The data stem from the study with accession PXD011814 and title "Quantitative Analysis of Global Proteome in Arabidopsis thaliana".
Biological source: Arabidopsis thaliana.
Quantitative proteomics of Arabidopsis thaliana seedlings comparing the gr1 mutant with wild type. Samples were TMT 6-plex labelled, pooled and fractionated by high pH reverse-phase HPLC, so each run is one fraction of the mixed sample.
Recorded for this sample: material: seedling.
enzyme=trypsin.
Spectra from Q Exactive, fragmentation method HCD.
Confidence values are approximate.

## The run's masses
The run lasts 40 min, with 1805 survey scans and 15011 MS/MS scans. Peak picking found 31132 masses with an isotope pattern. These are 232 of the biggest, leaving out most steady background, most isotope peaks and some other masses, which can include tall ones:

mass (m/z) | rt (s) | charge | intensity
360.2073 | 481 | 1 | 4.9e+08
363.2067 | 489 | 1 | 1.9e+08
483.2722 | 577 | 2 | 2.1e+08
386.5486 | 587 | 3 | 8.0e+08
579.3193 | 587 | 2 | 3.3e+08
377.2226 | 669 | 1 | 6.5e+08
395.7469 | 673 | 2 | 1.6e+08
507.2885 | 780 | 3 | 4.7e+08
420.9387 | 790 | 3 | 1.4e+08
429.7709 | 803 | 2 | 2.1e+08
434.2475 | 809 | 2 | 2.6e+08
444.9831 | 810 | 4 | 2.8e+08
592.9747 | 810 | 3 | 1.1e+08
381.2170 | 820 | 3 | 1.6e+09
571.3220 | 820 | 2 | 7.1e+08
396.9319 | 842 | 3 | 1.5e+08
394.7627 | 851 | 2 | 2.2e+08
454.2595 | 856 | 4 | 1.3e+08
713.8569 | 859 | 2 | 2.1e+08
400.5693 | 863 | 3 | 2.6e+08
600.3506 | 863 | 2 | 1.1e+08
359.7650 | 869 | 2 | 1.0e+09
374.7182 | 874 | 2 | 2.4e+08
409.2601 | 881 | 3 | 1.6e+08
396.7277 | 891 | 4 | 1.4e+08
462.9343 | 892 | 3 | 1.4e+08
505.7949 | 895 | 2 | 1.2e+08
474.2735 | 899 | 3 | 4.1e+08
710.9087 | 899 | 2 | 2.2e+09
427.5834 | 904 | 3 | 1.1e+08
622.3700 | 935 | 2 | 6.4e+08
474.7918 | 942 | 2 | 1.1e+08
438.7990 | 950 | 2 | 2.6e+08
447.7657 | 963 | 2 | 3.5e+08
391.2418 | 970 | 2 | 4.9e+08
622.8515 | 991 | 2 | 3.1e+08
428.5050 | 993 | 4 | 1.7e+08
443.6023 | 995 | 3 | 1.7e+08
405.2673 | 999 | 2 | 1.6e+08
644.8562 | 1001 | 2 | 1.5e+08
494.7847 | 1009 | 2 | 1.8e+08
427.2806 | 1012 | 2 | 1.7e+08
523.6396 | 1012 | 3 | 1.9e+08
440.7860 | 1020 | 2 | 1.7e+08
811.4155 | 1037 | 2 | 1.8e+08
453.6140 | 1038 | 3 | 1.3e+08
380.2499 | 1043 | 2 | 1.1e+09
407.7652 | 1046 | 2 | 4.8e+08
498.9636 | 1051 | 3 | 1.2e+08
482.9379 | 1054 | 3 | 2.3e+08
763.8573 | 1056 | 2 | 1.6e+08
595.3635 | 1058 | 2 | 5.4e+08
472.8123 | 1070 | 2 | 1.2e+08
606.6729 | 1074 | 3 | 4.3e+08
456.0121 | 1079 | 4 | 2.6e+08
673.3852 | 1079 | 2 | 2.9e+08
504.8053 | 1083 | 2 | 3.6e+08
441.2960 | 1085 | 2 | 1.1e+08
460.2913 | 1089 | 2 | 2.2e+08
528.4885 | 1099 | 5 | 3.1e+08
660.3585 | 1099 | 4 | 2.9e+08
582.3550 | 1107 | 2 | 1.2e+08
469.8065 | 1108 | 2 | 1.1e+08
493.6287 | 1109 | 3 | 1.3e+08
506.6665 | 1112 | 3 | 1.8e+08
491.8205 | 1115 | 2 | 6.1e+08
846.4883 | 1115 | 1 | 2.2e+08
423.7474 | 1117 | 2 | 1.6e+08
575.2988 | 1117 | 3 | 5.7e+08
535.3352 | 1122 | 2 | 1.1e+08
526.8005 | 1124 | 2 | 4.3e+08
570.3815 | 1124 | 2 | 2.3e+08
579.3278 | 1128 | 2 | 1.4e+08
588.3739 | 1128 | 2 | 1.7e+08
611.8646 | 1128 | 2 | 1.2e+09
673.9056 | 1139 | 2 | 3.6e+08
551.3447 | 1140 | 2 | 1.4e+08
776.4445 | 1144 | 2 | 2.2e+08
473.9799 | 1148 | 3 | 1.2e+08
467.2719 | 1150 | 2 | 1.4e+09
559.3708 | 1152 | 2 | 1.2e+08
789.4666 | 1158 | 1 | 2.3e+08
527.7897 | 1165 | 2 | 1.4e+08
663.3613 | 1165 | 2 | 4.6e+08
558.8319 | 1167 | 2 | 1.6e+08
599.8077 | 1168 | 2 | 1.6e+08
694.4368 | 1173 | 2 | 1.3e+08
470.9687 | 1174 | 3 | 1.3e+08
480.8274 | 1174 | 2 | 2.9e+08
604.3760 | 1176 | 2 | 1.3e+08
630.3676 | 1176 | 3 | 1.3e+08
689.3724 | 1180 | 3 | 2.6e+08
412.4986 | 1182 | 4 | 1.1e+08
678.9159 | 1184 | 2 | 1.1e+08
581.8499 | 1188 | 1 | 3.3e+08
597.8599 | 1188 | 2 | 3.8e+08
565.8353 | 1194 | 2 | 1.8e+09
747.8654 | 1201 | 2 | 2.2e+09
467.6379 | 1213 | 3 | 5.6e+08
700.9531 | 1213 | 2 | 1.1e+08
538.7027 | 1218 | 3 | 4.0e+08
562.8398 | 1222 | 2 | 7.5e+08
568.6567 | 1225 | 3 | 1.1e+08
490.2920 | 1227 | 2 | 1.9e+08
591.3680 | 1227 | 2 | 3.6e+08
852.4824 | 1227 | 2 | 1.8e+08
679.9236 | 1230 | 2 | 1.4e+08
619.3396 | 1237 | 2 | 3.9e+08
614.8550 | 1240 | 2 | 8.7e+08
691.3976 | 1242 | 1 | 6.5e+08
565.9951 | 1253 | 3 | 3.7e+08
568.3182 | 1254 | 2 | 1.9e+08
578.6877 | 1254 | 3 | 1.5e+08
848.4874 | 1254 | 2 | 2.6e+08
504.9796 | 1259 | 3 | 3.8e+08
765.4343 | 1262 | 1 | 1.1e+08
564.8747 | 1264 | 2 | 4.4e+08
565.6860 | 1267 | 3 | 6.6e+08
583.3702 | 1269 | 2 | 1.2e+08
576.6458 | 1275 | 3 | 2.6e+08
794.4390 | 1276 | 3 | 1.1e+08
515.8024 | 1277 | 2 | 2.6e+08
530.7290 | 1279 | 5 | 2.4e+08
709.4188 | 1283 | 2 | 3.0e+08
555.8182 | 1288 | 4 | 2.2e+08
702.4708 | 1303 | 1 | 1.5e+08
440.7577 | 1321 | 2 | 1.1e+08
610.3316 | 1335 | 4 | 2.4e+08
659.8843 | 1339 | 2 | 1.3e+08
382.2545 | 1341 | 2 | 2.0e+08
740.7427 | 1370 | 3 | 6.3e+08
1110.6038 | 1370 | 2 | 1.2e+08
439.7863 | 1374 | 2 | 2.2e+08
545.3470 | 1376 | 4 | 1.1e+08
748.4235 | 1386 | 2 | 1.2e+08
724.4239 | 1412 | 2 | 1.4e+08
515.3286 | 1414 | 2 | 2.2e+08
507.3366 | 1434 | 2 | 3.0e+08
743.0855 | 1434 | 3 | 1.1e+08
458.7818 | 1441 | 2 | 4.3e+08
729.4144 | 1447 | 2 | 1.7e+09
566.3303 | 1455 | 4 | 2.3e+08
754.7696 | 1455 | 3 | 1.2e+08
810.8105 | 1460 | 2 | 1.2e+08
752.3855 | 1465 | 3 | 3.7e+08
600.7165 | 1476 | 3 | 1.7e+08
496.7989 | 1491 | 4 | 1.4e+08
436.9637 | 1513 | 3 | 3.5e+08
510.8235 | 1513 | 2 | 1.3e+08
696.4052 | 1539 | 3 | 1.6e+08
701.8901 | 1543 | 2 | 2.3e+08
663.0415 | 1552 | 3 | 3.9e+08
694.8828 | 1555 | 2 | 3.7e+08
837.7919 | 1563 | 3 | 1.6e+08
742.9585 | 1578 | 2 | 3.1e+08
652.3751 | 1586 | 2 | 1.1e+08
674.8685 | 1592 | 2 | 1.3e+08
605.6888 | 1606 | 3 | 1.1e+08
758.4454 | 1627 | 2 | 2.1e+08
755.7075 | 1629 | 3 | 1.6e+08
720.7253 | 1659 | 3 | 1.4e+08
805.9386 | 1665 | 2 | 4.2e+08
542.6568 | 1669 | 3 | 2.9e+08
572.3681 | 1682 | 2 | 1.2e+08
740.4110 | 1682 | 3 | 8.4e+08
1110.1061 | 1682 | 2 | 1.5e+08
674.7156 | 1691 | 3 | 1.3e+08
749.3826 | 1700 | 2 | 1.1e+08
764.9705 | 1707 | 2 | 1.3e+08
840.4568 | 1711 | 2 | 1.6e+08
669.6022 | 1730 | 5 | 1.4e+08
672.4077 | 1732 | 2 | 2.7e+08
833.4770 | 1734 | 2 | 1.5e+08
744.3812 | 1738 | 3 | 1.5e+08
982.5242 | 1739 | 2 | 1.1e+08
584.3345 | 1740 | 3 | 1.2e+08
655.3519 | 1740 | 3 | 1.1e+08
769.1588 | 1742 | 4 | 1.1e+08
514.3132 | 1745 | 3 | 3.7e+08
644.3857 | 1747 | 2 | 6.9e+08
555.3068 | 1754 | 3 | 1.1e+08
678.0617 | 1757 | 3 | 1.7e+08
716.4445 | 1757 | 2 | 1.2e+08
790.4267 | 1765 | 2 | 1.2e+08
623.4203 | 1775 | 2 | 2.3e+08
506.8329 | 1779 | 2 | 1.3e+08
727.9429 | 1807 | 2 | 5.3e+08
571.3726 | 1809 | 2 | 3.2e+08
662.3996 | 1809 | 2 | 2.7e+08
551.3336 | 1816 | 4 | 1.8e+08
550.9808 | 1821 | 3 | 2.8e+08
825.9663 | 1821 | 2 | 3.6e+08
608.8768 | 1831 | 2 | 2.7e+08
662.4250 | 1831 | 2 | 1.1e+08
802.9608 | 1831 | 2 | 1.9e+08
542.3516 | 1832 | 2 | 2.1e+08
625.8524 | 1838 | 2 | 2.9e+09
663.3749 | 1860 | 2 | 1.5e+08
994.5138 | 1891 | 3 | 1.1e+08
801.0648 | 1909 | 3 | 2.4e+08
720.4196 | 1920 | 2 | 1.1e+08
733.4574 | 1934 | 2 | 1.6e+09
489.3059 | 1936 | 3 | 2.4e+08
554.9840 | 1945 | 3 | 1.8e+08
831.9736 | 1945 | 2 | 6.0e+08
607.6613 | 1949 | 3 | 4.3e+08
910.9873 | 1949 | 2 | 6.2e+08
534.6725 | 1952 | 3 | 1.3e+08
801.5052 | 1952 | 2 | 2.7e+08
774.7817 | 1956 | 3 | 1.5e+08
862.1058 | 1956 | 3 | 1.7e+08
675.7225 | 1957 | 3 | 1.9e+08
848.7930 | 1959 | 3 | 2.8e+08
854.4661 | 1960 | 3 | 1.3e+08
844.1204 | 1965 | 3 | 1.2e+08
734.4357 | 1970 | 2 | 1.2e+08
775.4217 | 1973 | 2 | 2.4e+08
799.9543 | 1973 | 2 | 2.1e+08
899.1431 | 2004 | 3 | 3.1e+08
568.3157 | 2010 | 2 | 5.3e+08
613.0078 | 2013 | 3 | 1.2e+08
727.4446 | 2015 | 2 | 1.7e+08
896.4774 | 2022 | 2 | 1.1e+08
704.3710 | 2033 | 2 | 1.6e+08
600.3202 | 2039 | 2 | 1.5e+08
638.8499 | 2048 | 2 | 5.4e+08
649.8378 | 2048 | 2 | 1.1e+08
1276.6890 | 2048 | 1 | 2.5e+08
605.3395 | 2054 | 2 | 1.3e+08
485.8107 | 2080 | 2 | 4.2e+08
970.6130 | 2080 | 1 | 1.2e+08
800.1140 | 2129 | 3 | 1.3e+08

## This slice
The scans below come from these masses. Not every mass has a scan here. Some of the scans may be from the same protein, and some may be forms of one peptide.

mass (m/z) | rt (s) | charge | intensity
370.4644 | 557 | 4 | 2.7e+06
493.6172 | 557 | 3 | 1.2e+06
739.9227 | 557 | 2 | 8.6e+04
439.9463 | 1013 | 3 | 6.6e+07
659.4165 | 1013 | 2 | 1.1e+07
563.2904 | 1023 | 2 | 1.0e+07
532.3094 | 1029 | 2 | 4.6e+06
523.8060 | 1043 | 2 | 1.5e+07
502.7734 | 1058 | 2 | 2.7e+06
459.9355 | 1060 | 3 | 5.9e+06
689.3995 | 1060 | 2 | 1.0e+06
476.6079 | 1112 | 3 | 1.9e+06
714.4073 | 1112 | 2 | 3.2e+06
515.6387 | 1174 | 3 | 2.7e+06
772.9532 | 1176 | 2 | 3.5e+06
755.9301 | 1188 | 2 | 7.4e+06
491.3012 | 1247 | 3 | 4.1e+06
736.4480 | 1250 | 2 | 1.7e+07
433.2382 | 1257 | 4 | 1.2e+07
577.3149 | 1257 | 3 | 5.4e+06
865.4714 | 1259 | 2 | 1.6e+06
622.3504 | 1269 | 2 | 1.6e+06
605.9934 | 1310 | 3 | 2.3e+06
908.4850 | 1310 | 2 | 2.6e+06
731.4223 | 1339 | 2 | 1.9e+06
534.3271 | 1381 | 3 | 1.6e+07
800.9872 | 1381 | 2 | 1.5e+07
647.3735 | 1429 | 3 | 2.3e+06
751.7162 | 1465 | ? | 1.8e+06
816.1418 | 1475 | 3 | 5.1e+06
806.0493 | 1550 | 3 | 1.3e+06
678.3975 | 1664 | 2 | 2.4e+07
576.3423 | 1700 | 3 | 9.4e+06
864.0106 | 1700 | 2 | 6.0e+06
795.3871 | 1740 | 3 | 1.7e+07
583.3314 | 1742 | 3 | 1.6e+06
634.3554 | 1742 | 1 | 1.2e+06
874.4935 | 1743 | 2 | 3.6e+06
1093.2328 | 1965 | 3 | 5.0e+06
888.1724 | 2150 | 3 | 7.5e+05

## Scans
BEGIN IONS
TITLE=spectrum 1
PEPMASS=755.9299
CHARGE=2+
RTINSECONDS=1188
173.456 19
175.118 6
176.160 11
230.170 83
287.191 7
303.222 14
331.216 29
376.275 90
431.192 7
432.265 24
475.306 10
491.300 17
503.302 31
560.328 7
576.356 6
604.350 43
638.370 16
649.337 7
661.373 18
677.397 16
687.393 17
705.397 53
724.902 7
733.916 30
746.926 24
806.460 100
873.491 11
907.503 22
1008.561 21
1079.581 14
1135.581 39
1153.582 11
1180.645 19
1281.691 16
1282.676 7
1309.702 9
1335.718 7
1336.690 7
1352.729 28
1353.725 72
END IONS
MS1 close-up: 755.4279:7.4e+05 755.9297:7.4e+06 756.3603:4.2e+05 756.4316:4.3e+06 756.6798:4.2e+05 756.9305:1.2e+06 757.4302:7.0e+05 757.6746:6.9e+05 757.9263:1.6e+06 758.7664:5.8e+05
Sequence: (tmt)-TTATTPAFDK(tmt)
Confidence: very strong
Next best: none in contention
Protein: Tubulin alpha-6 chain (AN1_LOCUS4120, A0A654EH35)
Explained peaks:
mz,ion
230.170,whole tag
303.222,a1
331.216,b1
376.275,y1
431.192,int PAFD
432.265,b2
475.306,a3
491.300,y2
503.302,b3
576.356,a4
604.350,b4
638.370,y3
677.397,a5
687.393,b5-H2O
705.397,b5
746.926,p-H2O++
806.460,y5
873.491,b7
907.503,y6
1008.561,y7
1079.581,y8
1135.581,b9
1180.645,y9

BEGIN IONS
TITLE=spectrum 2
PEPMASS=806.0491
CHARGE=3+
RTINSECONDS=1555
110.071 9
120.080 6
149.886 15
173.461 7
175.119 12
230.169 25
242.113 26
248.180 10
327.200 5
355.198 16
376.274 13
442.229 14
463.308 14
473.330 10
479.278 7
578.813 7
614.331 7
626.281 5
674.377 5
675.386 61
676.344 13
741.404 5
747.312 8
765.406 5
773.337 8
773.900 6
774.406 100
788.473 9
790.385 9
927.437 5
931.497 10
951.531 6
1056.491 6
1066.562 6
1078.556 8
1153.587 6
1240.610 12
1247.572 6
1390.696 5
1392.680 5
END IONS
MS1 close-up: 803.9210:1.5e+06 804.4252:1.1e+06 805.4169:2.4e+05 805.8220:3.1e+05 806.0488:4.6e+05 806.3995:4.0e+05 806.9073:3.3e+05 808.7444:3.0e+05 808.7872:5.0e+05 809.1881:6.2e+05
Sequence: (tmt)-GIDENW(diox)EAALEHNPEGFAR
Confidence: very weak
Next best: none in contention
Protein: Protein DNA-DAMAGE INDUCIBLE 1 (DDI1, Q1EBV4), if the peptide is right
Explained peaks:
mz,ion
110.071,imm H
120.080,imm F
175.119,y1
230.169,whole tag
676.344,y6
790.385,y7
927.437,y8
1056.491,y9
1240.610,y11
1247.572,b9

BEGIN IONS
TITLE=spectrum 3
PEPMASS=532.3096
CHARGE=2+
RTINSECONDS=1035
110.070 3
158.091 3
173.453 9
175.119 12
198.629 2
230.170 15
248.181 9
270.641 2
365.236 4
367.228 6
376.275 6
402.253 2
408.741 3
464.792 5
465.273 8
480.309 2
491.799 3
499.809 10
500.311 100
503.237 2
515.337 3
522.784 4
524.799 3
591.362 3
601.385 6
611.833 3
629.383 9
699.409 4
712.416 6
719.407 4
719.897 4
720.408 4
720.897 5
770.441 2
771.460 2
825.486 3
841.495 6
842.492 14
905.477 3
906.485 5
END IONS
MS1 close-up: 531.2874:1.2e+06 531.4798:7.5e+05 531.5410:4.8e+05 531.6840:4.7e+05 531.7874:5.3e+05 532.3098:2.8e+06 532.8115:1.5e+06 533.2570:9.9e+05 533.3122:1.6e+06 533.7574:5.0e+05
Sequence: (tmt)-ATINM(ox)LR
Confidence: strong
Next best: none in contention
Protein: Large ribosomal subunit protein uL30w (RPL7D, Q9LHP1)
Explained peaks:
mz,ion
158.091,y1-NH3
175.119,y1
230.170,whole tag
402.253,b2
500.311,p-CH4SO++
515.337,b3
601.385,a4
629.383,b4
712.416,b5-CH4SO

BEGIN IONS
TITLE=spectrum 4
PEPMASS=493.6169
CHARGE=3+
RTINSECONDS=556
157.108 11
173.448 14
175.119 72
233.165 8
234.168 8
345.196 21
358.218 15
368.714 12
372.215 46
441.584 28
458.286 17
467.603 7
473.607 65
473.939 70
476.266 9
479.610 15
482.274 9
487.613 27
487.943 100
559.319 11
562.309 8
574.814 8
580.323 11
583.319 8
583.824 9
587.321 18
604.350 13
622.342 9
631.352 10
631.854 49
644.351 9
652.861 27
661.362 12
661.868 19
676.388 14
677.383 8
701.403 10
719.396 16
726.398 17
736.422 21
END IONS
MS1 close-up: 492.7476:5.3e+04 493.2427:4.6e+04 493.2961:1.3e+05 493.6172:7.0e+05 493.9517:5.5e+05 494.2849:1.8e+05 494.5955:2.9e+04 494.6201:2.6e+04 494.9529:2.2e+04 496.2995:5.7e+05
Sequence: (tmt)-DIERPPPNRR
Confidence: very strong
Next best: none in contention
Protein: Serrate RNA effector molecule (SE, Q9ZVD0)
Explained peaks:
mz,ion
157.108,y1-H2O
175.119,y1
345.196,b1
368.714,y6++
372.215,b4++
458.286,b2
487.613,p-H2O+++
487.943,p-NH3+++
559.319,a3
562.309,int PPPNR
574.814,b8++
587.321,b3
622.342,y5-NH3
644.351,b9-NH3++
652.861,b9++
719.396,y6-NH3
726.398,b4-NH3
736.422,y6

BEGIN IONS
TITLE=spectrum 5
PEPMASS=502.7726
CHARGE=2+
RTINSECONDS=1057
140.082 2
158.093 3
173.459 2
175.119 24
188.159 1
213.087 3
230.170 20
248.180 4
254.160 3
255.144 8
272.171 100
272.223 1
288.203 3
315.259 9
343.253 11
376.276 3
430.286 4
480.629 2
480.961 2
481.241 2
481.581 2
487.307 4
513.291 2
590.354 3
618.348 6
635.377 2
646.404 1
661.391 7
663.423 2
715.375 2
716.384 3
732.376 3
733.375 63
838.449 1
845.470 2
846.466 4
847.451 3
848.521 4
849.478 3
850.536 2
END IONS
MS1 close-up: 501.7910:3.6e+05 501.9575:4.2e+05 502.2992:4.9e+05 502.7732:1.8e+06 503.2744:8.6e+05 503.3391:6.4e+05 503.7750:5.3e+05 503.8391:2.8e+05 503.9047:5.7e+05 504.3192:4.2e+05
Sequence: (tmt)-ISGMDPR
Confidence: very strong
Next best: none in contention
Protein: Tubulin alpha-6 chain (AN1_LOCUS4120, A0A654EH35)
Explained peaks:
mz,ion
158.093,y1-NH3
175.119,y1
213.087,int DP
230.170,whole tag
254.160,y2-H2O
255.144,y2-NH3
272.171,y2
315.259,a1
343.253,b1
430.286,b2
487.307,b3
590.354,a4
618.348,b4
733.375,b5

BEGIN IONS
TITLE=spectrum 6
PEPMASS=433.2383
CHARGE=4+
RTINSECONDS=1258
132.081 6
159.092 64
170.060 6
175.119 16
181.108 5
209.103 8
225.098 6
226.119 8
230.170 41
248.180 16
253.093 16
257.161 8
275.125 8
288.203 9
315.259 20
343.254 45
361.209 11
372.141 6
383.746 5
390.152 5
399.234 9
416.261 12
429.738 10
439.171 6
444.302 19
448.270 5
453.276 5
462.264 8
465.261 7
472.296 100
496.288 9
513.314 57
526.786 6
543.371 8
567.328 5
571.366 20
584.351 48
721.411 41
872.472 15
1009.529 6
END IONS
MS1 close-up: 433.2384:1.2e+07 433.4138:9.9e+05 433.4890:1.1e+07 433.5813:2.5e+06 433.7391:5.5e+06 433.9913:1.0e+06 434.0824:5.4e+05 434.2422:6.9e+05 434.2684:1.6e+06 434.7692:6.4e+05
Sequence: (tmt)-IEVWDHHAPQLR
Confidence: very strong
Next best: none in contention
Protein: 12S seed storage protein CRA1 (CRA1, P15455) (or a close relative)
Explained peaks:
mz,ion
159.092,imm W
175.119,y1
181.108,int HA-CO
209.103,int HA
225.098,int DH-CO
226.119,int PQ
230.170,whole tag
253.093,int DH
257.161,y4++
275.125,int HH
288.203,y2
315.259,a1
343.254,b1
361.209,y6++
390.152,int DHH
399.234,y3-NH3
416.261,y3
429.738,y7++
439.171,int WDH
444.302,a2
472.296,b2
496.288,y4-NH3
513.314,y4
543.371,a3
567.328,y5-NH3
571.366,b3
584.351,y5
721.411,y6
872.472,b5
1009.529,b6

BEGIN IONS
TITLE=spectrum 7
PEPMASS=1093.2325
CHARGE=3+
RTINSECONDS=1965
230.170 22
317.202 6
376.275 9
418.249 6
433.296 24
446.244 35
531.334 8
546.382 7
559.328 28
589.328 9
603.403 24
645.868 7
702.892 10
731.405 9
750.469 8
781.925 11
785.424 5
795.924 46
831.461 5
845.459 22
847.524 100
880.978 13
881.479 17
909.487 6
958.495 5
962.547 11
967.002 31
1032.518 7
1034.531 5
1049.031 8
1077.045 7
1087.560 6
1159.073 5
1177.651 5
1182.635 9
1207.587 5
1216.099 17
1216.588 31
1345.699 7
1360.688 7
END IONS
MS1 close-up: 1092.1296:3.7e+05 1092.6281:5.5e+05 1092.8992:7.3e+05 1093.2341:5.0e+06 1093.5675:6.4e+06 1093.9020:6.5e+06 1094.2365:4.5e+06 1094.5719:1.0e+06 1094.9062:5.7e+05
Sequence: unidentified

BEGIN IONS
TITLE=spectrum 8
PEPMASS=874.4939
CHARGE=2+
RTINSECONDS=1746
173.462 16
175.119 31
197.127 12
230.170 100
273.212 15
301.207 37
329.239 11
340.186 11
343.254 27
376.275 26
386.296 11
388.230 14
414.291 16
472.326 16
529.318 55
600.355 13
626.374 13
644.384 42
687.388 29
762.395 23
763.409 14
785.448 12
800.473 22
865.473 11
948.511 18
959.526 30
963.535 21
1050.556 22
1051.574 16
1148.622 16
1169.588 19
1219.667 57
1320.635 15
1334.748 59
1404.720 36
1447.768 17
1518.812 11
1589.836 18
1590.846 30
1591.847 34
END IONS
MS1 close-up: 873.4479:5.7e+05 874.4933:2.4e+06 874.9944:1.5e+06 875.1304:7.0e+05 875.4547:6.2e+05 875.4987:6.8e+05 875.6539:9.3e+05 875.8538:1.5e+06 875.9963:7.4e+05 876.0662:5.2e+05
Sequence: (tmt)-AIDASIYSPELIAR
Confidence: very strong
Next best: none in contention
Protein: Protein ACTIVITY OF BC1 COMPLEX KINASE 3, chloroplastic (ABC1K3, Q9MA15)
Explained peaks:
mz,ion
175.119,y1
230.170,whole tag
273.212,a1
301.207,b1
340.186,int PEL
386.296,a2
414.291,b2
472.326,y4
529.318,b3
600.355,b4
687.388,b5
785.448,y7
800.473,b6
948.511,y8
963.535,b7
1148.622,y10
1219.667,y11
1447.768,y13

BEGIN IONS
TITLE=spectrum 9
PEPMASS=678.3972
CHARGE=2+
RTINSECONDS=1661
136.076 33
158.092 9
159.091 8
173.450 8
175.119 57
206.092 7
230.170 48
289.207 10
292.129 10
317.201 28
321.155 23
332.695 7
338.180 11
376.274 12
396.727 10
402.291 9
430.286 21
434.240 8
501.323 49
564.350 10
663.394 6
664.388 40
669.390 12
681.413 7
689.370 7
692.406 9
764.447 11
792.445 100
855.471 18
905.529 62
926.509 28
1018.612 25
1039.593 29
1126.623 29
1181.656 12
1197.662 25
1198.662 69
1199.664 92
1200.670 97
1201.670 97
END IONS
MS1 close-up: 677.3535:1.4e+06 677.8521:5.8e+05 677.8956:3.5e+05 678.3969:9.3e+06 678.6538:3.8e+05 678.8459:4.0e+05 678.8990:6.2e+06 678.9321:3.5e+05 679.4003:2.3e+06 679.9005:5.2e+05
Sequence: (tmt)-SLAYQIIYR
Confidence: very strong
Next best: none in contention
Protein: Small ribosomal subunit protein uS7cz/uS7cy (rps7-A, P61841)
Explained peaks:
mz,ion
136.076,imm Y
158.092,y1-NH3
175.119,y1
230.170,whole tag
289.207,a1
292.129,int YQ
317.201,b1
321.155,y2-NH3
338.180,y2
402.291,a2
430.286,b2
434.240,y3-NH3
501.323,b3
564.350,y4
664.388,b4
669.390,p-H2O++
692.406,y5
764.447,a5
792.445,b5
855.471,y6
905.529,b6
926.509,y7
1018.612,b7
1039.593,y8

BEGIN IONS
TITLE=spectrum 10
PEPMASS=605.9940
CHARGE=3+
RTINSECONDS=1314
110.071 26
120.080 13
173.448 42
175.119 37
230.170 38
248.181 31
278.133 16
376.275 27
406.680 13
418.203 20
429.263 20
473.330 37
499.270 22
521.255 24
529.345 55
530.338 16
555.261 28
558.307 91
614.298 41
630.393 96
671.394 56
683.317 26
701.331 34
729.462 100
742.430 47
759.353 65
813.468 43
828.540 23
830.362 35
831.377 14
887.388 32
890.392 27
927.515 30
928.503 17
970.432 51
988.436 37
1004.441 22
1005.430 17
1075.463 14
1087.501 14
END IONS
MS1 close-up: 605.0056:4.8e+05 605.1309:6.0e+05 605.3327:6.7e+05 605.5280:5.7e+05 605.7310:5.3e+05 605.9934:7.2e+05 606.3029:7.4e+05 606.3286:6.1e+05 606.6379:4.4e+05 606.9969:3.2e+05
Sequence: (tmt)-GPDDSEGTVVTGVVVR
Confidence: very strong
Next best: none in contention
Protein: Glutathione gamma-glutamylcysteinyltransferase 1 (PCS1, Q9S7Z3)
Explained peaks:
mz,ion
175.119,y1
230.170,whole tag
499.270,b3
529.345,y5
614.298,b4
630.393,y6
683.317,b5-H2O
701.331,b5
729.462,y7
828.540,y8
830.362,b6
887.388,b7
970.432,b8-H2O
988.436,b8
1087.501,b9

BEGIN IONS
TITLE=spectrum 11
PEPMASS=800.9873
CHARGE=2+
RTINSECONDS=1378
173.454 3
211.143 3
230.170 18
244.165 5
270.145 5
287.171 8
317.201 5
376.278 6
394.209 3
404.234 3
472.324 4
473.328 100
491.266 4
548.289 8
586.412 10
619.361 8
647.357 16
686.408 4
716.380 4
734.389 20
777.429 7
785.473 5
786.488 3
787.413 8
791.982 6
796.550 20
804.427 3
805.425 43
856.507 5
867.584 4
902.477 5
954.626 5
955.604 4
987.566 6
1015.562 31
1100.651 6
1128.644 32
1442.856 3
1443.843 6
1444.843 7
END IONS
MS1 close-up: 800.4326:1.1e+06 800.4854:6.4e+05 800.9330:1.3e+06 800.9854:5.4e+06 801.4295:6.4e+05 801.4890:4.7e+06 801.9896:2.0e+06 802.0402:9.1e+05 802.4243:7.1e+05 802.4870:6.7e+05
Sequence: (tmt)-SSSGVSAPLIPK(tmt)
Confidence: very strong
Next best: none in contention
Protein: Copper transporter 5 (COPT5, Q93VM8)
Explained peaks:
mz,ion
211.143,int PL
230.170,whole tag
317.201,b1
376.278,y1
404.234,b2
473.328,y2
491.266,b3
548.289,b4
586.412,y3
619.361,a5
647.357,b5
716.380,b6-H2O
734.389,b6
777.429,a7
787.413,b7-H2O
791.982,p-H2O++
796.550,y5
805.425,b7
867.584,y6
902.477,b8
954.626,y7
987.566,a9
1015.562,b9
1100.651,a10
1128.644,b10

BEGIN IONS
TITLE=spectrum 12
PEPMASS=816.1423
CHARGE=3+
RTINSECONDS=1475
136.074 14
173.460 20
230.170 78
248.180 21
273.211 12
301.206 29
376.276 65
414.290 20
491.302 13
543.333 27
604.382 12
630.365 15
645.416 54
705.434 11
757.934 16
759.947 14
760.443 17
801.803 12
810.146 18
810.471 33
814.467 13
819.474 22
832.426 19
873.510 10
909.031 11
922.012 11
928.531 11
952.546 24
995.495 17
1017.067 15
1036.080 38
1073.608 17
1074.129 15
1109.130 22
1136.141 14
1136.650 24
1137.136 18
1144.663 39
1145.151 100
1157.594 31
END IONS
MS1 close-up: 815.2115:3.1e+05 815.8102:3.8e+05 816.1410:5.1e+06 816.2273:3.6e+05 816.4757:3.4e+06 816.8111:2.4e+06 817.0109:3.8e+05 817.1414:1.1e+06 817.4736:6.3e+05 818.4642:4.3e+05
Sequence: (tmt)-ALESANLGGDK(tmt)LNTIDK(tmt)
Confidence: very strong
Next best: none in contention
Protein: 3-oxoacyl-[acyl-carrier-protein] synthase I, chloroplastic (KAS1, P52410)
Explained peaks:
mz,ion
230.170,whole tag
273.211,a1
301.206,b1
376.276,y1
414.290,b2
491.302,y2
543.333,b3
604.382,y3
630.365,b4
645.416,y7++
705.434,y4
757.934,b11++
759.947,y10++
760.443,y10++ 13C
810.146,p-H2O+++
810.471,p-NH3+++
814.467,b12++
819.474,y5
873.510,y12++
909.031,y13++
922.012,b14++
928.531,b7
952.546,y14++
1017.067,y15++
1036.080,b16++
1073.608,y16++
1157.594,b10

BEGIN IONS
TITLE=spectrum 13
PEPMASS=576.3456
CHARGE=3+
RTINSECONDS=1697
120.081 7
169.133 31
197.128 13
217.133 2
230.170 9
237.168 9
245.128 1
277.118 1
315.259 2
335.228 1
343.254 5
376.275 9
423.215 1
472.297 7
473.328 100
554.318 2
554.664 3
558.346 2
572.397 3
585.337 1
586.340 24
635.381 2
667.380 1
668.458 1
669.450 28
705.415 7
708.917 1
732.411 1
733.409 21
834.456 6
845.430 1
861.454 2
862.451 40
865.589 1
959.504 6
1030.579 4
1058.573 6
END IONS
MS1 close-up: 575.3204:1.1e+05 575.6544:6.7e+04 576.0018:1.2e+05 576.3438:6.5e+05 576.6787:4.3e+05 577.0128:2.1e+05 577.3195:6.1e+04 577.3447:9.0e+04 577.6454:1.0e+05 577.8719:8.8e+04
Sequence: (tmt)-IENFEPVPVPK(tmt)
Confidence: strong
Next best: none in contention
Protein: Villin-3 (VLN3, O81645)
Explained peaks:
mz,ion
120.081,imm F
169.133,int PV-CO
197.128,int PV
230.170,whole tag
237.168,y2++
277.118,int FE
315.259,a1
335.228,y4++
343.254,b1
376.275,y1
472.297,b2
473.328,y2
558.346,a3
572.397,y3
586.340,b3
669.450,y4
705.415,a4
733.409,b4
834.456,a5
845.430,b5-NH3
862.451,b5
959.504,b6
1030.579,a7
1058.573,b7

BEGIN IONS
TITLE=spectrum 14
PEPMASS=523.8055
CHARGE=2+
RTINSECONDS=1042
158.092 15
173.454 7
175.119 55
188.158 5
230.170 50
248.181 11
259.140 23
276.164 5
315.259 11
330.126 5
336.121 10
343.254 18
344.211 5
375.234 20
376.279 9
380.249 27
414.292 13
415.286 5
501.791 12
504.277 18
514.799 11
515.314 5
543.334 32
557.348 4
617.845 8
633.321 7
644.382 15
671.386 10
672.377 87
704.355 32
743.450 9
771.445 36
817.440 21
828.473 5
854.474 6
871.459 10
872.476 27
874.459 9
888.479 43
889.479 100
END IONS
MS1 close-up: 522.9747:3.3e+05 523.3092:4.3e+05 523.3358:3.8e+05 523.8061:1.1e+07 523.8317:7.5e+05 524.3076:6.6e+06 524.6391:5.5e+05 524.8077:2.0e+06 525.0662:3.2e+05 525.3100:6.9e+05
Sequence: (tmt)-LAEEVTR
Confidence: strong
Next best: (tmt)-IAEEVTR (very weak)
Leucine and isoleucine cannot be told apart here.
Protein: Tyrosine--tRNA ligase, chloroplastic/mitochondrial (EMB2768, Q9M876) (or a close relative)
Explained peaks for the leading candidate:
mz,ion
158.092,y1-NH3
175.119,y1
230.170,whole tag
259.140,y2-NH3
276.164,y2
315.259,a1
330.126,int AEE
343.254,b1
375.234,y3
414.292,b2
504.277,y4
514.799,p-H2O++
543.334,b3
633.321,y5
644.382,a4
672.377,b4
704.355,y6
743.450,a5
771.445,b5
854.474,b6-H2O

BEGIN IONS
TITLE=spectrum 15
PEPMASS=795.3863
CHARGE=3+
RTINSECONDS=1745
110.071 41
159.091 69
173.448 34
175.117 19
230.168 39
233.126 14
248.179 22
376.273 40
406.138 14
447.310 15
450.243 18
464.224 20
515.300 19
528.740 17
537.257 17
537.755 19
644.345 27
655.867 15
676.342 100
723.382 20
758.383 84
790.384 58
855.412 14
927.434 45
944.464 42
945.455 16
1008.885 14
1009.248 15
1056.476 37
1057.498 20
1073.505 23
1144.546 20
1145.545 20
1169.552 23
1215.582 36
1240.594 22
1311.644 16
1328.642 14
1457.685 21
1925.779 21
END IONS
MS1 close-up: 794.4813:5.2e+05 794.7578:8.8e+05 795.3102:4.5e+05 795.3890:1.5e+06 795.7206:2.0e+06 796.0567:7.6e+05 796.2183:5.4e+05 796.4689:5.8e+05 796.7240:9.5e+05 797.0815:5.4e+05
Sequence: (tmt)-GIDENWEAALEHNPEGFAR
Confidence: very strong
Next best: none in contention
Protein: Protein DNA-DAMAGE INDUCIBLE 1 (DDI1, Q1EBV4)
Explained peaks:
mz,ion
110.071,imm H
159.091,imm W
175.117,y1
230.168,whole tag
450.243,y4
464.224,y8++
515.300,b3
528.740,y9++
644.345,b4
676.342,y6
758.383,b5
790.384,y7
927.434,y8
944.464,b6
1056.476,y9
1073.505,b7
1144.546,b8
1145.545,b8 13C
1169.552,y10
1215.582,b9
1240.594,y11
1311.644,y12
1457.685,b11

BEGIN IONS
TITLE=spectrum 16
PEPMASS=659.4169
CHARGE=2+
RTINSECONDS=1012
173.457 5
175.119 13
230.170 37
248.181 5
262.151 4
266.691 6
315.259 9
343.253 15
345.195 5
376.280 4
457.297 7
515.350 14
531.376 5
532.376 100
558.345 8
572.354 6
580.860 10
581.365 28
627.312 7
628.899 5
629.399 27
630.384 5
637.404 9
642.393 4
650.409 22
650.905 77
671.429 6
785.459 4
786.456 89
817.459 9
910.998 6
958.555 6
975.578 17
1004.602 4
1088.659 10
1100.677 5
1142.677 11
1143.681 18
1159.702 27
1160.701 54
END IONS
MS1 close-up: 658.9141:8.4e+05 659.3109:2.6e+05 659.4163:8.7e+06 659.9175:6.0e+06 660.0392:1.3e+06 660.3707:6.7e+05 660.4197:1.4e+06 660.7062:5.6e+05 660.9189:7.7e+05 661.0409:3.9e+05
Sequence: (tmt)-LNTIDK(tmt)R
Confidence: very strong
Next best: none in contention
Protein: 3-oxoacyl-[acyl-carrier-protein] synthase I, chloroplastic (KAS1, P52410)
Explained peaks:
mz,ion
175.119,y1
230.170,whole tag
315.259,a1
343.253,b1
457.297,b2
515.350,y2-NH3
532.376,y2
558.345,b3
629.399,y3-H2O
650.409,p-H2O++
650.905,p-NH3++
671.429,b4
786.456,b5
958.555,y6-NH3
975.578,y6

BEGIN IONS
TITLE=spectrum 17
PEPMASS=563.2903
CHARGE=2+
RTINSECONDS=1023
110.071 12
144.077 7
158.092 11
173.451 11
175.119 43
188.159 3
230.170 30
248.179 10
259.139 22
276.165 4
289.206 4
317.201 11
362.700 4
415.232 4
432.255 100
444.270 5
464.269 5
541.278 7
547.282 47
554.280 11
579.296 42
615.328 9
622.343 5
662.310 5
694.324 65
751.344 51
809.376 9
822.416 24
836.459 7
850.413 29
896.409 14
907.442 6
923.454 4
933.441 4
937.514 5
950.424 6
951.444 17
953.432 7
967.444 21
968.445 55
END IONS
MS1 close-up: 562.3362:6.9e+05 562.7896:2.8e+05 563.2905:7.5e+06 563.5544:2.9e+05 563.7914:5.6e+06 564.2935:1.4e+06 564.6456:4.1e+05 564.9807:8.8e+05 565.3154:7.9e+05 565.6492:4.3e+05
Sequence: (tmt)-SFDDGVTR
Confidence: very strong
Next best: none in contention
Protein: Aldehyde dehydrogenase family 3 member H1 (ALDH3H1, Q70DU8)
Explained peaks:
mz,ion
158.092,y1-NH3
175.119,y1
230.170,whole tag
259.139,y2-NH3
276.165,y2
289.206,a1
317.201,b1
415.232,y4-NH3
432.255,y4
464.269,b2
547.282,y5
554.280,p-H2O++
579.296,b3
662.310,y6
694.324,b4
751.344,b5
809.376,y7
822.416,a6
850.413,b6
933.441,b7-H2O

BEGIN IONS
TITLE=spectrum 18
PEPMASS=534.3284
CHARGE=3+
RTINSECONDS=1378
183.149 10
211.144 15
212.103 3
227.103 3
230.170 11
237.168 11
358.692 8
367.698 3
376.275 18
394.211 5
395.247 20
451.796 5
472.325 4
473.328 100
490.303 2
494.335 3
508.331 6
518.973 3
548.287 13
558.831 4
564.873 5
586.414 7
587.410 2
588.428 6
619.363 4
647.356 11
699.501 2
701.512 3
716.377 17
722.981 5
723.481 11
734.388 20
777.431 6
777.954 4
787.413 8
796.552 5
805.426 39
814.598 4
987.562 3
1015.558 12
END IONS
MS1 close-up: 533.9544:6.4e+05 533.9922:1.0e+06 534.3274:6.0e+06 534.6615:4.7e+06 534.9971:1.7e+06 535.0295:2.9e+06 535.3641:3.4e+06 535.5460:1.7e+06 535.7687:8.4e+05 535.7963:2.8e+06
Same neutral mass as scan 11, in a different charge state and at about the same time. Shared peaks include that scan's b5, b6, b7, b9, y1, y2, y3 and y5.
Sequence: (tmt)-SSSGVSAPLIPK(tmt)
Confidence: very strong
Next best: none in contention
Protein: Copper transporter 5 (COPT5, Q93VM8)
Explained peaks:
mz,ion
183.149,int PL-CO
211.144,int PL
230.170,whole tag
237.168,y2++
376.275,y1
473.328,y2
548.287,b4
586.414,y3
619.363,a5
647.356,b5
699.501,y4
716.377,b6-H2O
734.388,b6
777.431,a7
787.413,b7-H2O
796.552,y5
805.426,b7
987.562,a9
1015.558,b9

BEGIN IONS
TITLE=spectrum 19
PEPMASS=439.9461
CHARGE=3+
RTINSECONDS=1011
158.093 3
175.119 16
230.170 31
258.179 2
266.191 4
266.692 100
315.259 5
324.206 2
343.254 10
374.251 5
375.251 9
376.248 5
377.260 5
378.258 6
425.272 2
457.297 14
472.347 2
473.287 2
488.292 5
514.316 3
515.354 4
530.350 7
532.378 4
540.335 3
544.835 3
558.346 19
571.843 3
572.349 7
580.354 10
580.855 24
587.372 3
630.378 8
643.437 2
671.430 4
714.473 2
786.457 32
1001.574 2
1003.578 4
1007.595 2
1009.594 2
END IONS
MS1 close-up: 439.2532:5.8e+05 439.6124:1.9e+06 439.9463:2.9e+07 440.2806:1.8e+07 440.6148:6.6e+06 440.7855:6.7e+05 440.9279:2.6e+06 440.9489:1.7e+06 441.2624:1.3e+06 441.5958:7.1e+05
Same neutral mass as scan 16, in a different charge state and at about the same time. The peaks in common include that scan's b1, b2, b3, b4, b5, y1 and y2.
Sequence: (tmt)-LNTIDK(tmt)R
Confidence: very strong
Next best: none in contention
Protein: 3-oxoacyl-[acyl-carrier-protein] synthase I, chloroplastic (KAS1, P52410)
Explained peaks:
mz,ion
158.093,y1-NH3
175.119,y1
230.170,whole tag
258.179,y2-NH3++
266.692,y2++
315.259,a1
324.206,y3++
343.254,b1
457.297,b2
488.292,y6++
515.354,y2-NH3
530.350,a3
532.378,y2
540.335,b3-H2O
558.346,b3
630.378,y3-NH3
643.437,a4
671.430,b4
786.457,b5

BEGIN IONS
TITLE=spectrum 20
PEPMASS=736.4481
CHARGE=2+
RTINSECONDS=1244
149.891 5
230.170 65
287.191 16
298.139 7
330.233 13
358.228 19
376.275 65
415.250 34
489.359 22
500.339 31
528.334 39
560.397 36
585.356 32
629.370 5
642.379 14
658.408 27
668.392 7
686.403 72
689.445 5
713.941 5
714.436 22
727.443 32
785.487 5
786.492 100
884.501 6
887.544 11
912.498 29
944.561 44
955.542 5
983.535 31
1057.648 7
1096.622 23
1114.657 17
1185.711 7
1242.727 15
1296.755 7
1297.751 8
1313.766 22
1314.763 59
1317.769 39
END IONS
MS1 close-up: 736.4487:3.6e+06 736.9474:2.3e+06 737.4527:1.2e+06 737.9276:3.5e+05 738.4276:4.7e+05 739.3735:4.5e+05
Sequence: (tmt)-GAGIGTPEAIK(tmt)
Confidence: very strong
Next best: none in contention
Protein: Delta-1-pyrroline-5-carboxylate dehydrogenase 12A1, mitochondrial (ALDH12A1, Q8VZC3)
Explained peaks:
mz,ion
230.170,whole tag
287.191,b1
298.139,int PEA
330.233,a2
358.228,b2
376.275,y1
415.250,b3
489.359,y2
500.339,a4
528.334,b4
560.397,y3
585.356,b5
658.408,a6
668.392,b6-H2O
686.403,b6
689.445,y4
727.443,p-H2O++
786.492,y5
884.501,a8
887.544,y6
912.498,b8
944.561,y7
955.542,a9
983.535,b9
1057.648,y8
1096.622,b10
1114.657,y9
1185.711,y10

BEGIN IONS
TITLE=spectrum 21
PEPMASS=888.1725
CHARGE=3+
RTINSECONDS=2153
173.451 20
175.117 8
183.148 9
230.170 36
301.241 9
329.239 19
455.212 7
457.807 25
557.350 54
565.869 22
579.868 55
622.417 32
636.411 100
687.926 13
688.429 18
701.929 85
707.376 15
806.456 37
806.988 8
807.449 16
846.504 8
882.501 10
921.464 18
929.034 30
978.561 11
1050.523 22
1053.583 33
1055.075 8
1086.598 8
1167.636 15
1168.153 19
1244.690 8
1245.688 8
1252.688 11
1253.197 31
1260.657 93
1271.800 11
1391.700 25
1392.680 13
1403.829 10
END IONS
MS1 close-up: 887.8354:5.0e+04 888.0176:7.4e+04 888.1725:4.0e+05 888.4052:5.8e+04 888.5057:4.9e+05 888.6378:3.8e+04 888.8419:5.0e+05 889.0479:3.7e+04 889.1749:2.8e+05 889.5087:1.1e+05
Sequence: (tmt)-VLDK(tmt)PFLMPIEDVFSIQGR
Confidence: very strong
Next best: none in contention
Protein: Elongation factor Tu, mitochondrial (TUFA, Q9ZT91)
Explained peaks:
mz,ion
175.117,y1
230.170,whole tag
301.241,a1
329.239,b1
455.212,int PIED
457.807,b4++
557.350,b3
579.868,b6++
636.411,b7++
701.929,b8++
707.376,y6
806.456,y7
806.988,b10++
882.501,p-NH3+++
921.464,y8
929.034,b12++
978.561,b13++
1050.523,y9
1053.583,y16++
1086.598,b15-H2O++
1167.636,y18++
1244.690,b18++
1260.657,y11
1271.800,b7
1391.700,y12

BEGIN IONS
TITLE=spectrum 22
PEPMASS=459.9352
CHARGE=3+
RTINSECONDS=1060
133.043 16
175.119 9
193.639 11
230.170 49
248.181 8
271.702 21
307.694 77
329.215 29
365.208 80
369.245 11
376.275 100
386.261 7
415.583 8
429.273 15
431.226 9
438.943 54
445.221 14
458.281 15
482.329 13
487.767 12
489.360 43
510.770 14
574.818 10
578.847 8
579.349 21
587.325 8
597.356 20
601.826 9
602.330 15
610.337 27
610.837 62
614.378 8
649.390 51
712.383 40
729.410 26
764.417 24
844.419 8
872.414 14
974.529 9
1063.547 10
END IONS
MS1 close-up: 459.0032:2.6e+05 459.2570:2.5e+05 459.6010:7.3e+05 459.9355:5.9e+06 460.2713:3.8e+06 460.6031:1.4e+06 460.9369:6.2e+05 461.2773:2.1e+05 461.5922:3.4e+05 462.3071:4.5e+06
Sequence: (tmt)-RLDDC(cam)LK(tmt)
Confidence: very strong
Next best: none in contention
Protein: 3-oxoacyl-[acyl-carrier-protein] synthase I, chloroplastic (KAS1, P52410)
Explained peaks:
mz,ion
133.043,imm C(cam)
193.639,b1++
230.170,whole tag
307.694,b3++
365.208,b4++
376.275,y1
445.221,b5++
482.329,b2-NH3
487.767,y6-H2O++
489.360,y2
597.356,b3-NH3
614.378,b3
649.390,y3
712.383,b4-NH3
729.410,b4
764.417,y4
872.414,b5-NH3

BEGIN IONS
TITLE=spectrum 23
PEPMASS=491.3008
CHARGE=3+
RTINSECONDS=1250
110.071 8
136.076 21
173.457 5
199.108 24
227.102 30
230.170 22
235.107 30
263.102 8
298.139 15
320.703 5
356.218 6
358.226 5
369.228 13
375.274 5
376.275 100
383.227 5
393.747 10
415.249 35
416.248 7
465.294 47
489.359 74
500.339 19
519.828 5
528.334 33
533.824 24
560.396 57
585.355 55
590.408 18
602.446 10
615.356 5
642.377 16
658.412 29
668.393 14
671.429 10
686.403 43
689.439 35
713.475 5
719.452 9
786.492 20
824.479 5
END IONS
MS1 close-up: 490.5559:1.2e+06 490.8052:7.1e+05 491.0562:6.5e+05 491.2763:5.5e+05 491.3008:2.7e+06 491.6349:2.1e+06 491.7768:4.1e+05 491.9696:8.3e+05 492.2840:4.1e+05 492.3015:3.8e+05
The same neutral mass as scan 20, in a different charge state and at about the same time. Recurring here: that scan's b4, b5, b6, y1, y2, y3, y4 and y5.
Sequence: (tmt)-GAGIGTPEAIK(tmt)
Confidence: very strong
Next best: none in contention
Protein: Delta-1-pyrroline-5-carboxylate dehydrogenase 12A1, mitochondrial (ALDH12A1, Q8VZC3)
Explained peaks:
mz,ion
199.108,int TP
227.102,int PE
230.170,whole tag
298.139,int PEA
358.226,b2
376.275,y1
393.747,y5++
415.249,b3
489.359,y2
500.339,a4
528.334,b4
560.396,y3
585.355,b5
658.412,a6
668.393,b6-H2O
671.429,y4-H2O
686.403,b6
689.439,y4
786.492,y5

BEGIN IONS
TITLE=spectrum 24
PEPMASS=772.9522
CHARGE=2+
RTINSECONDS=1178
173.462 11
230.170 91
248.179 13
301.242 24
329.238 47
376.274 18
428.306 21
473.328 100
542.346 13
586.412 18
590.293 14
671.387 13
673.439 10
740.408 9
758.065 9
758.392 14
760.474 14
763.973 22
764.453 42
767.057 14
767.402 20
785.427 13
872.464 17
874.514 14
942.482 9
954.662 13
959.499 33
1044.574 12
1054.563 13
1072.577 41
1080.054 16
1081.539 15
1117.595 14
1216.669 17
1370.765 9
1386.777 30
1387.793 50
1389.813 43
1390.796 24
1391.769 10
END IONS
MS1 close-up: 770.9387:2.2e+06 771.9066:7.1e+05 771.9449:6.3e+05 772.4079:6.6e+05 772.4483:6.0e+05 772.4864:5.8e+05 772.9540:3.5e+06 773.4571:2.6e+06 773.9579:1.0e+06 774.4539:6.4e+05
Sequence: (tmt)-VVNENSSLPK(tmt)
Confidence: very strong
Next best: none in contention
Protein: Nuclear transport factor 2 (NTF2) family protein with RNA binding (RRM-RBD-RNP motifs) domain-containing protein (At2g03640, F4IT98)
Explained peaks:
mz,ion
230.170,whole tag
301.242,a1
329.238,b1
376.274,y1
428.306,b2
473.328,y2
542.346,b3
586.412,y3
671.387,b4
673.439,y4
760.474,y5
764.453,p-NH3++
785.427,b5
872.464,b6
874.514,y6
942.482,b7-NH3
959.499,b7
1054.563,b8-H2O
1072.577,b8
1117.595,y8
1216.669,y9

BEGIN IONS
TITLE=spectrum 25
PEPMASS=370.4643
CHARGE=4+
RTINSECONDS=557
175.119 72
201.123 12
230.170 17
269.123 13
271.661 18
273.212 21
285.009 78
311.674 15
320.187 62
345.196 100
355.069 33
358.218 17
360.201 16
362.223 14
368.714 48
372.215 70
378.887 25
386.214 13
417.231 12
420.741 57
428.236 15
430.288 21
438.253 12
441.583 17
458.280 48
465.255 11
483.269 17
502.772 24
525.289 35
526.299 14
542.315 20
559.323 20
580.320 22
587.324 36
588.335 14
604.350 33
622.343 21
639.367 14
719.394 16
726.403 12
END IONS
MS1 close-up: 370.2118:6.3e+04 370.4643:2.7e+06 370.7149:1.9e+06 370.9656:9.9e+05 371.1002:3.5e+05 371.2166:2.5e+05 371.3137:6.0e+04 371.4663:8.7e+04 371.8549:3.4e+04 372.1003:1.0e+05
The same neutral mass as scan 4, in a different charge state and at about the same time. Shared peaks include that scan's b1, b2, b3, b4++, y1 and y6++.
Sequence: (tmt)-DIERPPPNRR
Confidence: very strong
Next best: none in contention
Protein: Serrate RNA effector molecule (SE, Q9ZVD0)
Explained peaks:
mz,ion
175.119,y1
230.170,whole tag
271.661,y4++
311.674,y5-NH3++
320.187,y5++
345.196,b1
360.201,y6-NH3++
368.714,y6++
372.215,b4++
378.887,y9+++
420.741,b5++
428.236,y3-NH3
430.288,a2
438.253,y7-NH3++
458.280,b2
465.255,int PPNR
502.772,y8-NH3++
525.289,y4-NH3
542.315,y4
559.323,a3
587.324,b3
622.343,y5-NH3
639.367,y5
719.394,y6-NH3
726.403,b4-NH3

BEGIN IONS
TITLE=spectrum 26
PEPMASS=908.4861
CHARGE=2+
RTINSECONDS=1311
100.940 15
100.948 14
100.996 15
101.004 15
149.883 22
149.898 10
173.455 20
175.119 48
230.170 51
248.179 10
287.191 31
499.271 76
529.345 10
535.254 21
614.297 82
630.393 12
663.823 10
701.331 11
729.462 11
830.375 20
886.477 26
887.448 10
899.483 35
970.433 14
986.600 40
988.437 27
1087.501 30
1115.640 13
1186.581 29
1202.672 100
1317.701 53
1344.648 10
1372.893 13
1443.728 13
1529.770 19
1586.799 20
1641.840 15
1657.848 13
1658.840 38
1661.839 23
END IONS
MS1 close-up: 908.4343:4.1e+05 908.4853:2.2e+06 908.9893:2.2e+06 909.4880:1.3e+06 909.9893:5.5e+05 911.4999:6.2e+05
Same neutral mass as scan 10, in a different charge state and at about the same time. The peaks in common include scan 10's b5, b6, b8, b9, y1, y5, y6 and y7.
Sequence: (tmt)-GPDDSEGTVVTGVVVR
Confidence: very strong
Next best: none in contention
Protein: Glutathione gamma-glutamylcysteinyltransferase 1 (PCS1, Q9S7Z3)
Explained peaks:
mz,ion
175.119,y1
230.170,whole tag
287.191,b1
499.271,b3
529.345,y5
614.297,b4
630.393,y6
701.331,b5
729.462,y7
830.375,b6
899.483,p-H2O++
970.433,b8-H2O
986.600,y10
988.437,b8
1087.501,b9
1115.640,y11
1186.581,b10
1202.672,y12
1317.701,y13
1344.648,b12
1443.728,b13
1529.770,y15
1641.840,b15

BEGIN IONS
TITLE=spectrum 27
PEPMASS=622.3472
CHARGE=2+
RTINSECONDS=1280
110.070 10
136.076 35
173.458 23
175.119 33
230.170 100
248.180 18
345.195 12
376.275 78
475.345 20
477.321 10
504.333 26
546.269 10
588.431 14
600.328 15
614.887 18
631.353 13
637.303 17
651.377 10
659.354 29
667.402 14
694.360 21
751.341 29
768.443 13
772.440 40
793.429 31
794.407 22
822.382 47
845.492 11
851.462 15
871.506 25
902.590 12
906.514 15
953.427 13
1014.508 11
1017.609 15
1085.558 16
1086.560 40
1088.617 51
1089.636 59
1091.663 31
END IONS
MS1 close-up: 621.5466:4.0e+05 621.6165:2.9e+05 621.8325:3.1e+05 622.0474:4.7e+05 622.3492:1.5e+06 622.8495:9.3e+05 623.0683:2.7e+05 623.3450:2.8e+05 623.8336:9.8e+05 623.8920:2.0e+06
Sequence: (tmt)-YAETVIYR
Confidence: very strong
Next best: none in contention
Protein: Serine/threonine protein phosphatase 2A regulatory subunit B''alpha (B''ALPHA, Q9XGR4) (or a close relative)
Explained peaks:
mz,ion
136.076,imm Y
175.119,y1
230.170,whole tag
651.377,y5
694.360,b4
793.429,b5
851.462,y7
906.514,b6

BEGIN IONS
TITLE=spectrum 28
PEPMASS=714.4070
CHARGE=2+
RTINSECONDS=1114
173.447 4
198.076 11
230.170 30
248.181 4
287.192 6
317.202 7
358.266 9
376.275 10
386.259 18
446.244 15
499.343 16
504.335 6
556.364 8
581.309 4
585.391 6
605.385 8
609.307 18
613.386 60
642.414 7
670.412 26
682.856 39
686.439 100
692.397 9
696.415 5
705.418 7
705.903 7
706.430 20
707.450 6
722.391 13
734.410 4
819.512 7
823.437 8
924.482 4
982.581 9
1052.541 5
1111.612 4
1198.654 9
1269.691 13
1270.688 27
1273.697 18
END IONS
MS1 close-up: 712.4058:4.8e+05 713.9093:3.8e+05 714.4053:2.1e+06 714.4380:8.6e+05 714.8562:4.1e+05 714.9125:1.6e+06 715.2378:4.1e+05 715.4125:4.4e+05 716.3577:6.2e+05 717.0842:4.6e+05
Sequence: (tmt)-SEYITTQK(tmt)
Confidence: very strong
Next best: none in contention
Protein: Serrate RNA effector molecule (SE, Q9ZVD0)
Explained peaks:
mz,ion
230.170,whole tag
317.202,b1
358.266,y1-H2O
376.275,y1
446.244,b2
504.335,y2
581.309,a3
605.385,y3
609.307,b3
705.903,p-NH3++
706.430,y4
722.391,b4
819.512,y5
823.437,b5
924.482,b6
982.581,y6
1052.541,b7
1111.612,y7

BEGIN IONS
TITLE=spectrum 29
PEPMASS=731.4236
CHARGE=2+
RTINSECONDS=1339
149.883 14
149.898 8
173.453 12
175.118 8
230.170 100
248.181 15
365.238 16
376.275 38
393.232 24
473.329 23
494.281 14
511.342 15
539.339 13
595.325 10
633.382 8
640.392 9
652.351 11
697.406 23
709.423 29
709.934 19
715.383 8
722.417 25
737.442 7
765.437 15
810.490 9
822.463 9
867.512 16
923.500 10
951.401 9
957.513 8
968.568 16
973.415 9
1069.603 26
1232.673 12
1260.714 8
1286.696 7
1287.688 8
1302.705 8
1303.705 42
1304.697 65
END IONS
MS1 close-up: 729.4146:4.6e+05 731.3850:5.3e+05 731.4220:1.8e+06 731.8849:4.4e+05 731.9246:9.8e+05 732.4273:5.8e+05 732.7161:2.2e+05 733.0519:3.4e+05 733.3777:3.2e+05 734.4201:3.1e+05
Sequence: (tmt)-YTTGLGTYK(tmt)
Confidence: very strong
Next best: none in contention
Protein: T1B9.16 protein (T1B9.16, Q9SFU8)
Explained peaks:
mz,ion
230.170,whole tag
365.238,a1
376.275,y1
393.232,b1
494.281,b2
539.339,y2
595.325,b3
640.392,y3
652.351,b4
697.406,y4
722.417,p-H2O++
737.442,a5
765.437,b5
810.490,y5
822.463,b6
867.512,y6
923.500,b7
968.568,y7
1069.603,y8

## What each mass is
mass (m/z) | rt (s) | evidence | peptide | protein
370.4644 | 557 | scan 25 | (tmt)-DIERPPPNRR | SE
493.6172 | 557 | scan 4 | (tmt)-DIERPPPNRR | SE
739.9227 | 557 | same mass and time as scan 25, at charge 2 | (tmt)-DIERPPPNRR | SE
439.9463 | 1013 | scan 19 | (tmt)-LNTIDK(tmt)R | KAS1
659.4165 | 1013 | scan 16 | (tmt)-LNTIDK(tmt)R | KAS1
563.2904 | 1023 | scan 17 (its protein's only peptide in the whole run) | (tmt)-SFDDGVTR | ALDH3H1 (rests on one peptide)
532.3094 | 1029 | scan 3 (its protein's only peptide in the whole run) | (tmt)-ATINM(ox)LR | RPL7D (rests on one peptide)
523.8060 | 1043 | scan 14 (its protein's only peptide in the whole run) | (tmt)-LAEEVTR | EMB2768 (or a close relative) (rests on one peptide)
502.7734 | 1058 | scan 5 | (tmt)-ISGMDPR | Tubulin alpha-6 chain (A0A654EH35)
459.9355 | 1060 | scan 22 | (tmt)-RLDDC(cam)LK(tmt) | KAS1
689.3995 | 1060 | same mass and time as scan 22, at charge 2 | (tmt)-RLDDC(cam)LK(tmt) | KAS1
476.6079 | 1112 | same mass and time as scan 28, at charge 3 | (tmt)-SEYITTQK(tmt) | SE
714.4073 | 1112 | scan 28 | (tmt)-SEYITTQK(tmt) | SE
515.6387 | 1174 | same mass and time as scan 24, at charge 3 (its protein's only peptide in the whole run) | (tmt)-VVNENSSLPK(tmt) | Nuclear transport factor 2 (NTF2) family protein with RNA binding (RRM-RBD-RNP motifs) domain-containing protein (F4IT98) (rests on one peptide)
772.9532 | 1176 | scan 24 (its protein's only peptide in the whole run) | (tmt)-VVNENSSLPK(tmt) | Nuclear transport factor 2 (NTF2) family protein with RNA binding (RRM-RBD-RNP motifs) domain-containing protein (F4IT98) (rests on one peptide)
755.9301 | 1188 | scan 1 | (tmt)-TTATTPAFDK(tmt) | Tubulin alpha-6 chain (A0A654EH35)
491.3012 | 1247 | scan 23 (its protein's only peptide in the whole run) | (tmt)-GAGIGTPEAIK(tmt) | ALDH12A1 (rests on one peptide)
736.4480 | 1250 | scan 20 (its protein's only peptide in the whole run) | (tmt)-GAGIGTPEAIK(tmt) | ALDH12A1 (rests on one peptide)
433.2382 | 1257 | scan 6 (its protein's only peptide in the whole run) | (tmt)-IEVWDHHAPQLR | CRA1 (or a close relative) (rests on one peptide)
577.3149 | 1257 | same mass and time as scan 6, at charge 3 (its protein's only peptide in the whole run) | (tmt)-IEVWDHHAPQLR | CRA1 (or a close relative) (rests on one peptide)
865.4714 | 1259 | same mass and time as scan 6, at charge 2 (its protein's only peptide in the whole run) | (tmt)-IEVWDHHAPQLR | CRA1 (or a close relative) (rests on one peptide)
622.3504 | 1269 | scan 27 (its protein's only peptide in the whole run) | (tmt)-YAETVIYR | B''ALPHA (or a close relative) (rests on one peptide)
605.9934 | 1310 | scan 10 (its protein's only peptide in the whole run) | (tmt)-GPDDSEGTVVTGVVVR | PCS1 (rests on one peptide)
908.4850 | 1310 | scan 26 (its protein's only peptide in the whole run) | (tmt)-GPDDSEGTVVTGVVVR | PCS1 (rests on one peptide)
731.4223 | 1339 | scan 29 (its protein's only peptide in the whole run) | (tmt)-YTTGLGTYK(tmt) | T1B9.16 (rests on one peptide)
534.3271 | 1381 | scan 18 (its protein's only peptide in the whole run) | (tmt)-SSSGVSAPLIPK(tmt) | COPT5 (rests on one peptide)
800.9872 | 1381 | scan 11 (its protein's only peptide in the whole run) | (tmt)-SSSGVSAPLIPK(tmt) | COPT5 (rests on one peptide)
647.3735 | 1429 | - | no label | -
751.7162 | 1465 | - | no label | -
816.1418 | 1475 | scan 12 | (tmt)-ALESANLGGDK(tmt)LNTIDK(tmt) | KAS1
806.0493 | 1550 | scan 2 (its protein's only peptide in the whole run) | (tmt)-GIDENW(diox)EAALEHNPEGFAR (only a guess) | DDI1, if the peptide is right (rests on one peptide)
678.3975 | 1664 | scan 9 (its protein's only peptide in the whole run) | (tmt)-SLAYQIIYR | rps7-A (rests on one peptide)
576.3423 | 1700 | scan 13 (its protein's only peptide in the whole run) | (tmt)-IENFEPVPVPK(tmt) | VLN3 (rests on one peptide)
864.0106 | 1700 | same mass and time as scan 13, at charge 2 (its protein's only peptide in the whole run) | (tmt)-IENFEPVPVPK(tmt) | VLN3 (rests on one peptide)
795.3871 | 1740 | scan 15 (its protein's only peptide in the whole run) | (tmt)-GIDENWEAALEHNPEGFAR | DDI1 (rests on one peptide)
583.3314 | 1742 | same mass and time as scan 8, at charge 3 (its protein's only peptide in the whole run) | (tmt)-AIDASIYSPELIAR | ABC1K3 (rests on one peptide)
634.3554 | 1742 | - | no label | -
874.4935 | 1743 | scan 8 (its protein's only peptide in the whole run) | (tmt)-AIDASIYSPELIAR | ABC1K3 (rests on one peptide)
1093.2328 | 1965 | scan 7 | no label | -
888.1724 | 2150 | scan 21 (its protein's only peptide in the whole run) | (tmt)-VLDK(tmt)PFLMPIEDVFSIQGR | TUFA (rests on one peptide)

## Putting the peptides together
- Scans 1 and 5: 2 peptides of Tubulin alpha-6 chain (AN1_LOCUS4120, A0A654EH35). These scans cover residues 106-115 and 201-207 of its 209 residues.
- Scans 4, 25 and 28: 2 peptides of Serrate RNA effector molecule (SE, Q9ZVD0). These scans cover residues 62-71 and 223-230 of its 720 residues.
- Scans 12, 16, 19 and 22: 3 peptides of 3-oxoacyl-[acyl-carrier-protein] synthase I, chloroplastic (KAS1, P52410). These scans cover residues 127-133 and 142-159 of its 473 residues.